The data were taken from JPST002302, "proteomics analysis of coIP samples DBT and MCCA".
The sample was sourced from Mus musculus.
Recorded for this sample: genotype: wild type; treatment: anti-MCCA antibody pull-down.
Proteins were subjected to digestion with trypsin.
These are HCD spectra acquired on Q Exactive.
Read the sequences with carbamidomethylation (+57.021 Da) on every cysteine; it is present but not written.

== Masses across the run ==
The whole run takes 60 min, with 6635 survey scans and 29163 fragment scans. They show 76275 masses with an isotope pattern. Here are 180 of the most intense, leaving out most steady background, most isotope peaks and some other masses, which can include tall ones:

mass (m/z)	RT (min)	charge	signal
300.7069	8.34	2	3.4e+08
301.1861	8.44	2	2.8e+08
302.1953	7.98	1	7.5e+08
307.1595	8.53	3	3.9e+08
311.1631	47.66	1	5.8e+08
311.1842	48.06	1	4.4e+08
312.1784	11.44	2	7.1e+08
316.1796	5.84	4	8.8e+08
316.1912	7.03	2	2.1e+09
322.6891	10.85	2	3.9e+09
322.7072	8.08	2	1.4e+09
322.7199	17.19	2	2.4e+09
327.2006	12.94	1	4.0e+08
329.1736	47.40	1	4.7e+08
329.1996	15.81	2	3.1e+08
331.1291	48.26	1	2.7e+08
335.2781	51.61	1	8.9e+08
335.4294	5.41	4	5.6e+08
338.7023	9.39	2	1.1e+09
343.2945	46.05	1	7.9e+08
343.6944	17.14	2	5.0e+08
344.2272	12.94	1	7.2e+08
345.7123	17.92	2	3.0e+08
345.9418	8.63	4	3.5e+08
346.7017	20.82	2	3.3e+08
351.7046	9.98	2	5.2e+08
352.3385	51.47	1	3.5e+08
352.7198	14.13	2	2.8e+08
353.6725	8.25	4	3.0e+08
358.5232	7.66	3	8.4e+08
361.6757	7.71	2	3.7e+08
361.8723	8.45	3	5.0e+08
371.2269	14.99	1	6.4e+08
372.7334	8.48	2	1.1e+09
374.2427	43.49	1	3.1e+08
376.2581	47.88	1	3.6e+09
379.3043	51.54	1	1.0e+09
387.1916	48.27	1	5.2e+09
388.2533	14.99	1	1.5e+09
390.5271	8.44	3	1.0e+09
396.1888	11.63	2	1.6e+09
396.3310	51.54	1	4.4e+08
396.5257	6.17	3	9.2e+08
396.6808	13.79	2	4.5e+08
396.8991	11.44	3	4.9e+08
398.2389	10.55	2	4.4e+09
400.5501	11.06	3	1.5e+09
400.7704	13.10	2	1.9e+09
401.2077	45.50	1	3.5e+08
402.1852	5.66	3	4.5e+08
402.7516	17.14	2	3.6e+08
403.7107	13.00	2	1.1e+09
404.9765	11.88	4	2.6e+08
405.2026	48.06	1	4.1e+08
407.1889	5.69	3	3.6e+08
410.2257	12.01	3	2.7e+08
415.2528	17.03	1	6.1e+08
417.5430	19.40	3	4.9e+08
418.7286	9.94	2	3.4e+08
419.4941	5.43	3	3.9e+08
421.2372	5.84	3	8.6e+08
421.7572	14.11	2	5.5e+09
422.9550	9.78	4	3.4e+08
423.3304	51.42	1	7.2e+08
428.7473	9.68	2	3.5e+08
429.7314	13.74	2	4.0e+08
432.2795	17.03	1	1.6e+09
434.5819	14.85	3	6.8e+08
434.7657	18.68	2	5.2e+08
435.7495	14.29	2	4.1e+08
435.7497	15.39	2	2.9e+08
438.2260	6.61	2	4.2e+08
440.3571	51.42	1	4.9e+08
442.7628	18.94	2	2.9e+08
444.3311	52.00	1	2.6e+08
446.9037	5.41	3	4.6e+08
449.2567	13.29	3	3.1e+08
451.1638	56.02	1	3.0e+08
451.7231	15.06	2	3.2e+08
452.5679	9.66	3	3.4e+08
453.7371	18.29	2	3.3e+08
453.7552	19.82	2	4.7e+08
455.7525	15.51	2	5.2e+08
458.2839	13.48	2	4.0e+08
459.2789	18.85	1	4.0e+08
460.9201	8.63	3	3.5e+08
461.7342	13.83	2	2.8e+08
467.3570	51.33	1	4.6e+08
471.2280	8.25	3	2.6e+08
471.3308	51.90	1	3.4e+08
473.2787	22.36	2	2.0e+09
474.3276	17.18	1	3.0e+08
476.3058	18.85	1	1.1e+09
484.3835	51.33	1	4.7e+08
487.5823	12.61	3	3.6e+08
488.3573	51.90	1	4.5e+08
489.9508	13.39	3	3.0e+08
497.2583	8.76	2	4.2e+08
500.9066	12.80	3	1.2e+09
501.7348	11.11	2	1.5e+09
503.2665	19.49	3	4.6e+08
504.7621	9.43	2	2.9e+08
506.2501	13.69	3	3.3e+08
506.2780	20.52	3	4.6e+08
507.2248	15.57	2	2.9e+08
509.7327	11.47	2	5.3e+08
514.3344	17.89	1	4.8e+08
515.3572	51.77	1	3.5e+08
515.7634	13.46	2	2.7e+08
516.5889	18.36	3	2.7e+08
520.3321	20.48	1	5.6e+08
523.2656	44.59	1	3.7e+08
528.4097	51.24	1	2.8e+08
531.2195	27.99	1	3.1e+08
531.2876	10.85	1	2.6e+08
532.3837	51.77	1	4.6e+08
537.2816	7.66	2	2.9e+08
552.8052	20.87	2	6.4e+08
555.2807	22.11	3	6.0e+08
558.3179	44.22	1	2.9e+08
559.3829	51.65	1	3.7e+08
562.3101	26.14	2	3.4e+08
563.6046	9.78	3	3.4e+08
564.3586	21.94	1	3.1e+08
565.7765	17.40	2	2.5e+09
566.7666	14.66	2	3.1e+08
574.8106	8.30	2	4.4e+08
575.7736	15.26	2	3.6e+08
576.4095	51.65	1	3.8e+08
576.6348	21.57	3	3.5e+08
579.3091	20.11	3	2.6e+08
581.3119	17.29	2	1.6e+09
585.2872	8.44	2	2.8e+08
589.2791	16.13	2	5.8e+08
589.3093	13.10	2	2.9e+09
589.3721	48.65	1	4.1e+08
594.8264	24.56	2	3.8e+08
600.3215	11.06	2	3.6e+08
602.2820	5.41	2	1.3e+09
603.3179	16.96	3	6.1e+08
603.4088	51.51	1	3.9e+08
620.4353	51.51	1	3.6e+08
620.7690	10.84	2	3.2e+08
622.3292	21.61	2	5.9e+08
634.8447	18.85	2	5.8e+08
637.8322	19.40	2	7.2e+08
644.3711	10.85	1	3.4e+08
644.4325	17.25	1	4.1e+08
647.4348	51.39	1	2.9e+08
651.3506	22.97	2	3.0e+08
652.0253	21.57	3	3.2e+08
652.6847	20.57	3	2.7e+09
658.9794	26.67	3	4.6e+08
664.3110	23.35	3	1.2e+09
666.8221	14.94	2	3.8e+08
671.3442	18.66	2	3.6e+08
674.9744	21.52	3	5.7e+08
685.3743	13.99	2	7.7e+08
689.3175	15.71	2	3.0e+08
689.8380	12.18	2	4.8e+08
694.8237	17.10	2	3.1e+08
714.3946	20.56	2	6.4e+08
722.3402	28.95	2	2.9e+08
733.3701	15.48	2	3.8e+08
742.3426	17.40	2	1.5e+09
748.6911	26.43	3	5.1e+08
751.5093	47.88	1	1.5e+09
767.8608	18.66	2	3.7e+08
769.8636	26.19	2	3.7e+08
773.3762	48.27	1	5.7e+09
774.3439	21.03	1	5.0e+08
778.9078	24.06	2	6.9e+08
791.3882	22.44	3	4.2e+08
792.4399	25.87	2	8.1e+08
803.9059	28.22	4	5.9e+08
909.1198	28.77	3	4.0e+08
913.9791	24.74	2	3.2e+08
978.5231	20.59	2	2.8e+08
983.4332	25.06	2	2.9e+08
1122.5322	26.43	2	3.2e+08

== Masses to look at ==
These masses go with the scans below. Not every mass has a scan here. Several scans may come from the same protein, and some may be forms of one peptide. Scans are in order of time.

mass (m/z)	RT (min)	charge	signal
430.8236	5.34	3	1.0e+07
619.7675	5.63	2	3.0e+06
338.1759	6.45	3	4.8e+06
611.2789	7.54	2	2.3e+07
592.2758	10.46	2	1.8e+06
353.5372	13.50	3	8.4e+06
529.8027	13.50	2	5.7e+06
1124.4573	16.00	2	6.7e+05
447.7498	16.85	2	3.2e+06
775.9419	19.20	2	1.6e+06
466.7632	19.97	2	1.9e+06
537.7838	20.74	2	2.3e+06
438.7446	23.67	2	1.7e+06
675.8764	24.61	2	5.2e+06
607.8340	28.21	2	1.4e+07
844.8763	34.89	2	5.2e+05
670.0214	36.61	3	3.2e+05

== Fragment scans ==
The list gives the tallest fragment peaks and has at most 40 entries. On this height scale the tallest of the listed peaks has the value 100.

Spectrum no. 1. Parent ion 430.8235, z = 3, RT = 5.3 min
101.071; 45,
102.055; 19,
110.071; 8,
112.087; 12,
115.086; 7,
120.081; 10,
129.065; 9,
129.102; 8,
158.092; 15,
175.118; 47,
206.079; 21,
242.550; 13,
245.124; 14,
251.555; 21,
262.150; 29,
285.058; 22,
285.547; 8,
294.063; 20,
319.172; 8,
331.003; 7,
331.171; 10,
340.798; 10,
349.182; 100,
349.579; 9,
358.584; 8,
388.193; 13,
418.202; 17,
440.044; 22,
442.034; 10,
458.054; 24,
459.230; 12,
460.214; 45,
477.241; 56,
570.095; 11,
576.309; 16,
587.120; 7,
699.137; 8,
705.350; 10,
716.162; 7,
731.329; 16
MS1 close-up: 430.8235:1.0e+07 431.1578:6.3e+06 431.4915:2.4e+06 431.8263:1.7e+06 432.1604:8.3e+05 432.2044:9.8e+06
Proposed sequence: QEM[+15.9949]QEVQSSR + an iron(III) ion in place of three protons (+52.911 Da) (site open), very likely
Protein: Heterogeneous nuclear ribonucleoproteins A2/B1 (Hnrnpa2b1, O88569)
Annotated peaks:
101.071 a1
102.055 immonium E
112.087 immonium R-NH3
158.092 y1-NH3
175.118 y1
245.124 y2-NH3
262.150 y2
331.171 y3-H2O
349.182 y3
440.044 b3-H2O
458.054 b3
459.230 y4-H2O
460.214 y4-NH3
477.241 y4
576.309 y5
705.350 y6

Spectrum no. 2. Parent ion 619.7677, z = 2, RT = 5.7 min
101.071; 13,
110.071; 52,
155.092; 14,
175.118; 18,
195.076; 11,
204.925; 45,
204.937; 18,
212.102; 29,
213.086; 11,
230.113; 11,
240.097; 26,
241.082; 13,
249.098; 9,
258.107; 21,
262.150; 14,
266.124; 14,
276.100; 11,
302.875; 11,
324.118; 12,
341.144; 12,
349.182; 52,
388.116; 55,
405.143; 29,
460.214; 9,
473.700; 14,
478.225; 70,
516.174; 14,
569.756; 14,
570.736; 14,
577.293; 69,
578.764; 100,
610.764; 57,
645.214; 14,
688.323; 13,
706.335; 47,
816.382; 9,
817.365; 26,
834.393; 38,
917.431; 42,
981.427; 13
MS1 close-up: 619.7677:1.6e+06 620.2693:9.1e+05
Compared with scan 1, this peptide measures about 51.93 Da lighter. The peaks in common include that scan's y1, y2 and y3.
Proposed sequence: QEM[+15.9949]QEVQ[+0.9840]SSR, near certain
Protein: Heterogeneous nuclear ribonucleoproteins A2/B1 (Hnrnpa2b1, O88569)
Annotated peaks:
101.071 a1
175.118 y1
230.113 a2
240.097 b2-H2O
241.082 b2-NH3
258.107 b2
262.150 y2
276.100 internal M[+15.9949]Q
341.144 b3-CH4SO
349.182 y3
388.116 b3-NH3
405.143 b3
460.214 y4-H2O
478.225 y4
516.174 b4-NH3
577.293 y5
610.764 precursor-H2O²⁺
645.214 b5-NH3
688.323 y6-H2O
706.335 y6
816.382 y7-H2O
817.365 y7-NH3
834.393 y7
917.431 y8-CH4SO
981.427 y8

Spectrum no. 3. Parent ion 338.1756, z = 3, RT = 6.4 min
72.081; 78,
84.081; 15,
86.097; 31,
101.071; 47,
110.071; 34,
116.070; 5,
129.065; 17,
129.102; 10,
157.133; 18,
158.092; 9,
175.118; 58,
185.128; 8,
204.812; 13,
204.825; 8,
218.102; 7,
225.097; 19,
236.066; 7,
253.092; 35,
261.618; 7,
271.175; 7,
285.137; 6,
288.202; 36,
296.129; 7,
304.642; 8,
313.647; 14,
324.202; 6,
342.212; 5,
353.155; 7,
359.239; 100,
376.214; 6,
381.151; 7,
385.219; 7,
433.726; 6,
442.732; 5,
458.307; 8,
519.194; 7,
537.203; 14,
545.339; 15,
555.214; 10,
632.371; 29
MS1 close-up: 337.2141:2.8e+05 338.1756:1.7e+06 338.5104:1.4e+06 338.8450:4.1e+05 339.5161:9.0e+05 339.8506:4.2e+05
Proposed sequence: GADHSSVAIR, near certain
Protein: Putative mitochondrial transporter UCP3 (Ucp3, P56501)
Annotated peaks:
72.081 immonium V
86.097 immonium L/I
101.071 a2
110.071 immonium H
129.065 b2
157.133 internal AI-CO
158.092 y1-NH3
175.118 y1
185.128 internal AI
225.097 internal HS
253.092 internal DH
271.175 y2-NH3
288.202 y2
342.212 y3-NH3
353.155 a4
359.239 y3
376.214 y7-H2O²⁺
381.151 b4
385.219 y7²⁺
433.726 y8-H2O²⁺
442.732 y8²⁺
458.307 y4
537.203 b6-H2O
545.339 y5
555.214 b6
632.371 y6

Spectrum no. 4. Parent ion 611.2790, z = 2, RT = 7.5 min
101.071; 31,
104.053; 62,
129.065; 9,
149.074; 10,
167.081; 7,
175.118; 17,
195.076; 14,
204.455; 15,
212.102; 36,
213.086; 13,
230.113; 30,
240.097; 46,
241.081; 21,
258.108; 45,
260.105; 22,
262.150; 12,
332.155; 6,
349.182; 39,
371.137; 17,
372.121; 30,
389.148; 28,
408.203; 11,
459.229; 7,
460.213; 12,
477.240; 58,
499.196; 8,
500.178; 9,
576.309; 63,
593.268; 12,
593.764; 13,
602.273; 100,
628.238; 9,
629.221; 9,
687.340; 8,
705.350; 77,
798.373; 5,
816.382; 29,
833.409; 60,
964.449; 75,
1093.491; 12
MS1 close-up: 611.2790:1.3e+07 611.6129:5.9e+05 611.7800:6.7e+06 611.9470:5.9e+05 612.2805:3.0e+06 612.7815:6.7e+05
Against scan 2, this peptide measures about 16.98 Da lighter. Shared peaks include scan 2's b2, y1, y2 and y3. Shifted by that mass: scan 2's y8 to 964.449.
Proposed sequence: QEMQEVQSSR, near certain
Protein: Heterogeneous nuclear ribonucleoproteins A2/B1 (Hnrnpa2b1, O88569)
Annotated peaks:
101.071 a1
104.053 immonium M
175.118 y1
230.113 a2
240.097 b2-H2O
241.081 b2-NH3
258.108 b2
260.105 internal MQ
262.150 y2
332.155 y3-NH3
349.182 y3
371.137 b3-H2O
372.121 b3-NH3
389.148 b3
408.203 y7-H2O²⁺
459.229 y4-H2O
460.213 y4-NH3
477.240 y4
499.196 b4-H2O
500.178 b4-NH3
576.309 y5
602.273 precursor-H2O²⁺
628.238 b5-H2O
629.221 b5-NH3
687.340 y6-H2O
705.350 y6
816.382 y7-NH3
833.409 y7
964.449 y8
1093.491 y9

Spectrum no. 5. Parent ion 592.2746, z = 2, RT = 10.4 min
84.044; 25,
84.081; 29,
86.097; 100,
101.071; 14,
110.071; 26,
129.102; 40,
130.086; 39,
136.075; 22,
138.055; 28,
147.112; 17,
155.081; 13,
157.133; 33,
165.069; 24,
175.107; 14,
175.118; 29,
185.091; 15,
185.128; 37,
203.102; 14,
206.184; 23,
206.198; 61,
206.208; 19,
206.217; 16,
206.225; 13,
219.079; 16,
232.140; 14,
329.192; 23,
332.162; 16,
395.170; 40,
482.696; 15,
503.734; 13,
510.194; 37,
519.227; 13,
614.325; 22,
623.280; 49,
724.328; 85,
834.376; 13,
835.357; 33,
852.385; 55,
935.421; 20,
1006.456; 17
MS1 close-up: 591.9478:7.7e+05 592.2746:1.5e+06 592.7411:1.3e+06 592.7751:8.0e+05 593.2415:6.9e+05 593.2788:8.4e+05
Proposed sequence: IAM[+15.9949]QTLDM[+31.9898]GR, very likely
Protein: Short-chain specific acyl-CoA dehydrogenase, mitochondrial (Acads, Q07417)
Annotated peaks:
84.044 immonium Q-NH3
86.097 immonium L/I
101.071 immonium Q
157.133 a2
175.118 y1
185.128 b2
219.079 internal AM[+15.9949]
232.140 y2
332.162 b3
395.170 y3
510.194 y4
623.280 y5
724.328 y6
834.376 y7-H2O
835.357 y7-NH3
852.385 y7
935.421 y8-CH4SO
1006.456 y9-CH4SO

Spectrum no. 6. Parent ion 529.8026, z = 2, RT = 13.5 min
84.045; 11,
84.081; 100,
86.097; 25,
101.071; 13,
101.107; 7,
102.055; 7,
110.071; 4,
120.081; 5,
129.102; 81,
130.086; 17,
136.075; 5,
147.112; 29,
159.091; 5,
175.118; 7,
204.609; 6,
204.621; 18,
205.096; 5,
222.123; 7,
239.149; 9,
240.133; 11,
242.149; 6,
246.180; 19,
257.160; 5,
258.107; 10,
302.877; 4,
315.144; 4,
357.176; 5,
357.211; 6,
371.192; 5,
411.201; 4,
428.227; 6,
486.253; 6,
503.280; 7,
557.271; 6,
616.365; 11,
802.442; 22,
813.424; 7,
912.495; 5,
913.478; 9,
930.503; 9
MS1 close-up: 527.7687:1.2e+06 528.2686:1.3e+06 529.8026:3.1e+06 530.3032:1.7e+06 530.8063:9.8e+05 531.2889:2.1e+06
Proposed sequence: KQWLQEVK, near certain
Protein: Aspartate aminotransferase, mitochondrial (Got2, P05202)
Annotated peaks:
84.045 immonium E-H2O
84.081 immonium K-NH3
86.097 immonium L/I
101.071 immonium Q
101.107 a1
102.055 immonium E
129.102 y1-H2O
130.086 y1-NH3
147.112 y1
159.091 immonium W
239.149 b2-H2O
240.133 b2-NH3
246.180 y2
257.160 b2
357.176 internal QEV
357.211 y3-H2O
371.192 internal LQE
428.227 internal QWL
486.253 y4-NH3
503.280 y4
557.271 internal WLQE
616.365 y5
802.442 y6
813.424 b6
912.495 b7
913.478 y7-NH3
930.503 y7

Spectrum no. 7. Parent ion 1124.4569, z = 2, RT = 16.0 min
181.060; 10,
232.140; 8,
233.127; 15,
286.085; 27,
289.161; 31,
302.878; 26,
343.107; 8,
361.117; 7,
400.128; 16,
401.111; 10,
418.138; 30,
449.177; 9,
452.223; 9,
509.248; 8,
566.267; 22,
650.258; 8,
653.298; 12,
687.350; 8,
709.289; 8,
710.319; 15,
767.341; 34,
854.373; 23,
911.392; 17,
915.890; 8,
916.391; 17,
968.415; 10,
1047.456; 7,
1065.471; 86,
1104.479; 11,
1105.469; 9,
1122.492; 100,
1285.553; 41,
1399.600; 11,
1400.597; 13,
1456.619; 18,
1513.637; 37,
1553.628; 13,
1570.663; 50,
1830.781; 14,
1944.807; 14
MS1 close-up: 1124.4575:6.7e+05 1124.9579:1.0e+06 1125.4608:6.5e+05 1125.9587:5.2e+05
Proposed sequence: [+42.0106]-NM[+15.9949]GGPYGGGNYGPGGSGGSGGYGGR, likely
Protein: Heterogeneous nuclear ribonucleoproteins A2/B1 (Hnrnpa2b1, O88569), if the peptide is right
Annotated peaks:
232.140 y2
286.085 b2-H2O
289.161 y3
343.107 b3-H2O
361.117 b3
400.128 b4-H2O
401.111 b4-NH3
418.138 b4
452.223 y4
509.248 y5
566.267 y6
653.298 y7
710.319 y8
767.341 y9
854.373 y10
911.392 y11
915.890 y21²⁺
916.391 y21²⁺ iso1
968.415 y12
1047.456 y13-H2O
1065.471 y13
1104.479 y14-H2O
1105.469 y14-NH3
1122.492 y14
1285.553 y15
1399.600 y16
1400.597 y16 iso1
1456.619 y17
1513.637 y18
1553.628 y19-NH3
1570.663 y19
1830.781 y21
1944.807 y23

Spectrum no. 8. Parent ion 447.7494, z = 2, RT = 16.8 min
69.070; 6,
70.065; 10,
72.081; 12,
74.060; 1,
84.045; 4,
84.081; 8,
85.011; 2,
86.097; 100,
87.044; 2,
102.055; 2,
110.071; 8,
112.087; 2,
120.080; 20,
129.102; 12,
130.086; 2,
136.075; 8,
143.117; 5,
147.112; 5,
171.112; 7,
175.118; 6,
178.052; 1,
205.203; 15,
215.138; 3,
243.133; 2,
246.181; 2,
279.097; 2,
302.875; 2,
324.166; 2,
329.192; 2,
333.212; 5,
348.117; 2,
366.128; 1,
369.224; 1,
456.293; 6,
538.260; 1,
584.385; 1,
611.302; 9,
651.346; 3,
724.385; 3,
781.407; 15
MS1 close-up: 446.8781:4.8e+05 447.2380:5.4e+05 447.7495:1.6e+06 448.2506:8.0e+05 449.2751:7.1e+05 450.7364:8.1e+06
Proposed sequence: IGLYDSVK, very likely
Protein: Putative mitochondrial transporter UCP3 (Ucp3, P56501) (or a close relative)
Annotated peaks:
72.081 immonium V
84.081 immonium K-NH3
86.097 immonium L/I
129.102 y1-H2O
130.086 y1-NH3
136.075 immonium Y
143.117 a2
147.112 y1
171.112 b2
246.181 y2
279.097 internal YD
333.212 y3
348.117 internal YDS-H2O
366.128 internal YDS
611.302 y5
724.385 y6
781.407 y7

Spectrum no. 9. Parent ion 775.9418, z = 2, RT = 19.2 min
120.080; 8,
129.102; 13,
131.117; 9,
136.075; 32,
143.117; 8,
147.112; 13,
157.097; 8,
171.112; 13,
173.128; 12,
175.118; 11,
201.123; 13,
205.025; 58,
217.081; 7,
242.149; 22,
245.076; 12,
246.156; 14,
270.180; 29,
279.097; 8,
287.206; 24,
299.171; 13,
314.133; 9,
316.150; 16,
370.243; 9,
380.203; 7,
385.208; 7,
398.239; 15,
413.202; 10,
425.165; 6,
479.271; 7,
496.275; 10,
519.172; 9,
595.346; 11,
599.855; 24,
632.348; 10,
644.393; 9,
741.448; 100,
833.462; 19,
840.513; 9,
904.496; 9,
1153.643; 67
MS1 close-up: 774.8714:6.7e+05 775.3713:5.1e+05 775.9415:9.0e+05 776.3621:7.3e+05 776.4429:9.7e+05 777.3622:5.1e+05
Proposed sequence: VGLQPSEVPPTTVVK, near certain
Protein: Putative mitochondrial transporter UCP3 (Ucp3, P56501)
Annotated peaks:
129.102 a2
147.112 y1
157.097 b2
270.180 b3
299.171 internal GLQ
314.133 internal PSE
316.150 internal SEV
370.243 a4
398.239 b4
413.202 internal PSEV
496.275 internal PPTTV
595.346 internal PPTTVV
632.348 y12-H2O²⁺
644.393 y6
741.448 y7
840.513 y8
1153.643 y11

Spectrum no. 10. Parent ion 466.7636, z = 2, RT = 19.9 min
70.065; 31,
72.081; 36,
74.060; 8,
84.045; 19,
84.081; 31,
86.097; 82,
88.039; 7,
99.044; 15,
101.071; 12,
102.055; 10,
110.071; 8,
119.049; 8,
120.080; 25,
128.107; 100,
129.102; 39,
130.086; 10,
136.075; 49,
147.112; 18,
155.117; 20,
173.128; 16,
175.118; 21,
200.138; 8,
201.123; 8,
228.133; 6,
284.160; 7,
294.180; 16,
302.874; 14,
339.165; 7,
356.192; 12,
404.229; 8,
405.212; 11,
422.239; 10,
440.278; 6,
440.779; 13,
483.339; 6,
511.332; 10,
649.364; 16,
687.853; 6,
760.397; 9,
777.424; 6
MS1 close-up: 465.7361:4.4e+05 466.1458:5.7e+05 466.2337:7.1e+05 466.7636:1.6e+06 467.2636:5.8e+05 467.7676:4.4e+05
Proposed sequence: [+42.0106]-LQNIQFK, very likely
Protein: Short-chain specific acyl-CoA dehydrogenase, mitochondrial (Acads, Q07417)
Annotated peaks:
84.045 immonium Q-NH3
84.081 immonium K-NH3
86.097 immonium L/I
101.071 immonium Q
120.080 immonium F
128.107 a1
129.102 y1-H2O
130.086 y1-NH3
147.112 y1
200.138 internal NI-CO
228.133 internal NI
284.160 b2
294.180 y2
356.192 internal QNI
404.229 y3-H2O
405.212 y3-NH3
422.239 y3
649.364 y5
760.397 y6-NH3
777.424 y6

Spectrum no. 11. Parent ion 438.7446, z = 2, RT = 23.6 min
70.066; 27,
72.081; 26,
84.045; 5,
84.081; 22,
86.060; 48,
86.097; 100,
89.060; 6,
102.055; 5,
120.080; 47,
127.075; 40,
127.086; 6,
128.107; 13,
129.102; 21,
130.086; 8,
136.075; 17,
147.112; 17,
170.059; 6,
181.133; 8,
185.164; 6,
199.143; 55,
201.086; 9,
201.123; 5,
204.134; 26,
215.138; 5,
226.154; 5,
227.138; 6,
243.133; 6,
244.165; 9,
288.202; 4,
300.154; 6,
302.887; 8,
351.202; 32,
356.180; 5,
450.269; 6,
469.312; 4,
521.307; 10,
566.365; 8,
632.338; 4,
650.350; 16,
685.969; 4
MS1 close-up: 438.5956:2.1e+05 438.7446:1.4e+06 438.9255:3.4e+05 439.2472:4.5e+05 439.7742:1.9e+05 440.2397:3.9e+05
Proposed sequence: [+42.0106]-ALEAVFGK, very likely
Protein: RNA binding motif protein, X-linked-like-1 (Rbmxl1, Q91VM5) (or a close relative)
Annotated peaks:
72.081 immonium V
84.045 immonium E-H2O
84.081 immonium K-NH3
86.060 a1
86.097 immonium L/I
102.055 immonium E
120.080 immonium F
129.102 y1-H2O
130.086 y1-NH3
147.112 y1
199.143 a2
201.086 internal EA
204.134 y2
215.138 internal LE-CO
227.138 b2
243.133 internal LE
300.154 internal EAV
351.202 y3
356.180 b3
450.269 y4
521.307 y5
632.338 y6-H2O
650.350 y6

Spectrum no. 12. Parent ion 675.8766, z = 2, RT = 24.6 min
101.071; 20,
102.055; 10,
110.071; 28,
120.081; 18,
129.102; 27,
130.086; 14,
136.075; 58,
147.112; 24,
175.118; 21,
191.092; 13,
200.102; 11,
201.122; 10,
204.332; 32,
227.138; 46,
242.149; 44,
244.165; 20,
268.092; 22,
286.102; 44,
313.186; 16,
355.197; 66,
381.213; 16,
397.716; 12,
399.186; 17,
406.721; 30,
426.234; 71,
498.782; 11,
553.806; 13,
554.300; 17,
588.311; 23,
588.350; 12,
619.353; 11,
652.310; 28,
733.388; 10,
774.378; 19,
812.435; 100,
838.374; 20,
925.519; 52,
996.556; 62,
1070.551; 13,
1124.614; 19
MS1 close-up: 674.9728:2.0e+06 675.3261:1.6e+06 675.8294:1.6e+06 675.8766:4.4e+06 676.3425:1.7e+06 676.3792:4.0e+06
Proposed sequence: [+42.0106]-ALQALHSSGVGLR, near certain
Protein: Phosphatidate cytidylyltransferase, mitochondrial (Tamm41, Q3TUH1)
Annotated peaks:
101.071 immonium Q
110.071 immonium H
175.118 y1
200.102 internal QA
227.138 b2
242.149 internal LQ
313.186 internal LQA
355.197 b3
397.716 y8-H2O²⁺
406.721 y8²⁺
426.234 b4
498.782 y10²⁺
553.806 y11-H2O²⁺
554.300 y11-NH3²⁺
588.350 y6
619.353 y12²⁺
812.435 y8
925.519 y9
996.556 y10
1124.614 y11

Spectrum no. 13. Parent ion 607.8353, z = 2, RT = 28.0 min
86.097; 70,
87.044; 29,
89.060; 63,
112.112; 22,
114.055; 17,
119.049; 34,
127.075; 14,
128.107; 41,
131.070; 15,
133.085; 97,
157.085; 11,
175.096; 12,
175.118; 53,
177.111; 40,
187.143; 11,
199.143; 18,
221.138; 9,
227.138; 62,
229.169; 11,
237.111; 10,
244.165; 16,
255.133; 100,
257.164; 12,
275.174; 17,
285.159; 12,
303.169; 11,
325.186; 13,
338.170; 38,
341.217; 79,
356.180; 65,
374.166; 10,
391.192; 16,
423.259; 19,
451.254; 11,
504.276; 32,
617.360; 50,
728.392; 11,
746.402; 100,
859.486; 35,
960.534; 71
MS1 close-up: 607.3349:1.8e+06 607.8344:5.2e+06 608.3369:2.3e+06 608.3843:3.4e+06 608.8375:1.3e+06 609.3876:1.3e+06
Proposed sequence: [+26.0157]-IDTIEIITDR, very likely
Protein: Heterogeneous nuclear ribonucleoproteins A2/B1 (Hnrnpa2b1, O88569)
Annotated peaks:
86.097 immonium L/I
112.112 a1
175.118 y1
227.138 a2
255.133 b2
338.170 b3-H2O
356.180 b3
374.166 y3-NH3
391.192 y3
451.254 b4-H2O
504.276 y4
617.360 y5
728.392 y6-H2O
746.402 y6
859.486 y7
960.534 y8

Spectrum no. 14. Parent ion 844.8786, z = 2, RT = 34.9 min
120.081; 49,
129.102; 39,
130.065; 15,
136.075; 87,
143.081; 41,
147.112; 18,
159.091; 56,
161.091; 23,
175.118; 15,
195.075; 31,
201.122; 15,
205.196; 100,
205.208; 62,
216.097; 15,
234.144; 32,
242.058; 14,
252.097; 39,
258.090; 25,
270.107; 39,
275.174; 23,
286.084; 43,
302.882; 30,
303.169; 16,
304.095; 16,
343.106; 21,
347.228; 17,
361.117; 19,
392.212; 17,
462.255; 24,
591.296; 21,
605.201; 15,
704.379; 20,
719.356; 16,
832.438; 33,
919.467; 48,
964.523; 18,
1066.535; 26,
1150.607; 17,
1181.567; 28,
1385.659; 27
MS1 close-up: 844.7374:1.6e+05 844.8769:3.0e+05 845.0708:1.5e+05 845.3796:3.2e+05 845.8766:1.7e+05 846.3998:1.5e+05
Proposed sequence: [+42.0106]-TCGFDFSGALEDISK, very likely
Protein: Aspartate aminotransferase, mitochondrial (Got2, P05202)
Annotated peaks:
120.081 immonium F
129.102 y1-H2O
147.112 y1
216.097 internal SGA
234.144 y2
286.084 b2-H2O
304.095 b2
343.106 b3-H2O
347.228 y3
361.117 b3
462.255 y4
591.296 y5
605.201 b5-H2O
704.379 y6
832.438 y8
919.467 y9
1066.535 y10
1181.567 y11
1385.659 y13

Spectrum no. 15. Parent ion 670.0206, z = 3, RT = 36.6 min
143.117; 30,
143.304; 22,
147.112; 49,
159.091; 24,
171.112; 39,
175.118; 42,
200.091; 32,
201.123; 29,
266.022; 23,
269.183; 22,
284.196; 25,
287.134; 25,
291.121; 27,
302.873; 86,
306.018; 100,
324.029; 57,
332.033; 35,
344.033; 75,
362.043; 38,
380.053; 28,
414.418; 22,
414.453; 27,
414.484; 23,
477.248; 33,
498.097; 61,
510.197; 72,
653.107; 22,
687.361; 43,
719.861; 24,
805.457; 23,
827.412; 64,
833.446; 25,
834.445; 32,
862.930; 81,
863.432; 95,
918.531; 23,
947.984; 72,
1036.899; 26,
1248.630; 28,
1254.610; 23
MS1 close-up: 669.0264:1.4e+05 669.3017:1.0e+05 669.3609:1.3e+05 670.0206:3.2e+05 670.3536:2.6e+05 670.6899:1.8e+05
Proposed sequence: no reliable match

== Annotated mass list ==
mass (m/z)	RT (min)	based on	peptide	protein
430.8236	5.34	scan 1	QEM[+15.9949]QEVQSSR and an iron(III) ion in place of three protons (+52.911 Da), position not fixed by the fragments	Hnrnpa2b1
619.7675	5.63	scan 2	QEM[+15.9949]QEVQ[+0.9840]SSR	Hnrnpa2b1
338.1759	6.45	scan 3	GADHSSVAIR	Ucp3
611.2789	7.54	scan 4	QEMQEVQSSR	Hnrnpa2b1
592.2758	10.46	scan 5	IAM[+15.9949]QTLDM[+31.9898]GR	Acads
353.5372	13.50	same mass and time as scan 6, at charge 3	KQWLQEVK	Got2
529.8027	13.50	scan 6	KQWLQEVK	Got2
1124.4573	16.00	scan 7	[+42.0106]-NM[+15.9949]GGPYGGGNYGPGGSGGSGGYGGR (uncertain)	Hnrnpa2b1, if the peptide is right
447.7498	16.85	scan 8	IGLYDSVK	Ucp3 (or a close relative)
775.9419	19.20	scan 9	VGLQPSEVPPTTVVK	Ucp3
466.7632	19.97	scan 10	[+42.0106]-LQNIQFK	Acads
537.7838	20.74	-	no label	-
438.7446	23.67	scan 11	[+42.0106]-ALEAVFGK	Rbmxl1 (or a close relative)
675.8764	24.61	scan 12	[+42.0106]-ALQALHSSGVGLR	Tamm41
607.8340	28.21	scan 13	[+26.0157]-IDTIEIITDR	Hnrnpa2b1
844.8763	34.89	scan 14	[+42.0106]-TCGFDFSGALEDISK	Got2
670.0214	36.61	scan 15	no label	-

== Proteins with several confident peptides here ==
- Scans 1, 2, 4 and 13: 2 peptides of Heterogeneous nuclear ribonucleoproteins A2/B1 (Hnrnpa2b1, O88569). These scans cover residues 138-147 and 191-200 of its 353 residues. Scan 7 may belong here too.
- Scans 3, 8 and 9: 3 peptides of Putative mitochondrial transporter UCP3 (Ucp3, P56501). These scans cover residues 2-16, 93-100 and 107-116 of its 308 residues. 1 of the peptides could also come from a close relative.
- Scans 5 and 10: 2 peptides of Short-chain specific acyl-CoA dehydrogenase, mitochondrial (Acads, Q07417). These scans cover residues 263-272 and 307-313 of its 412 residues.
- Scans 6 and 14: 2 peptides of Aspartate aminotransferase, mitochondrial (Got2, P05202). These scans cover residues 186-200 and 338-345 of its 430 residues.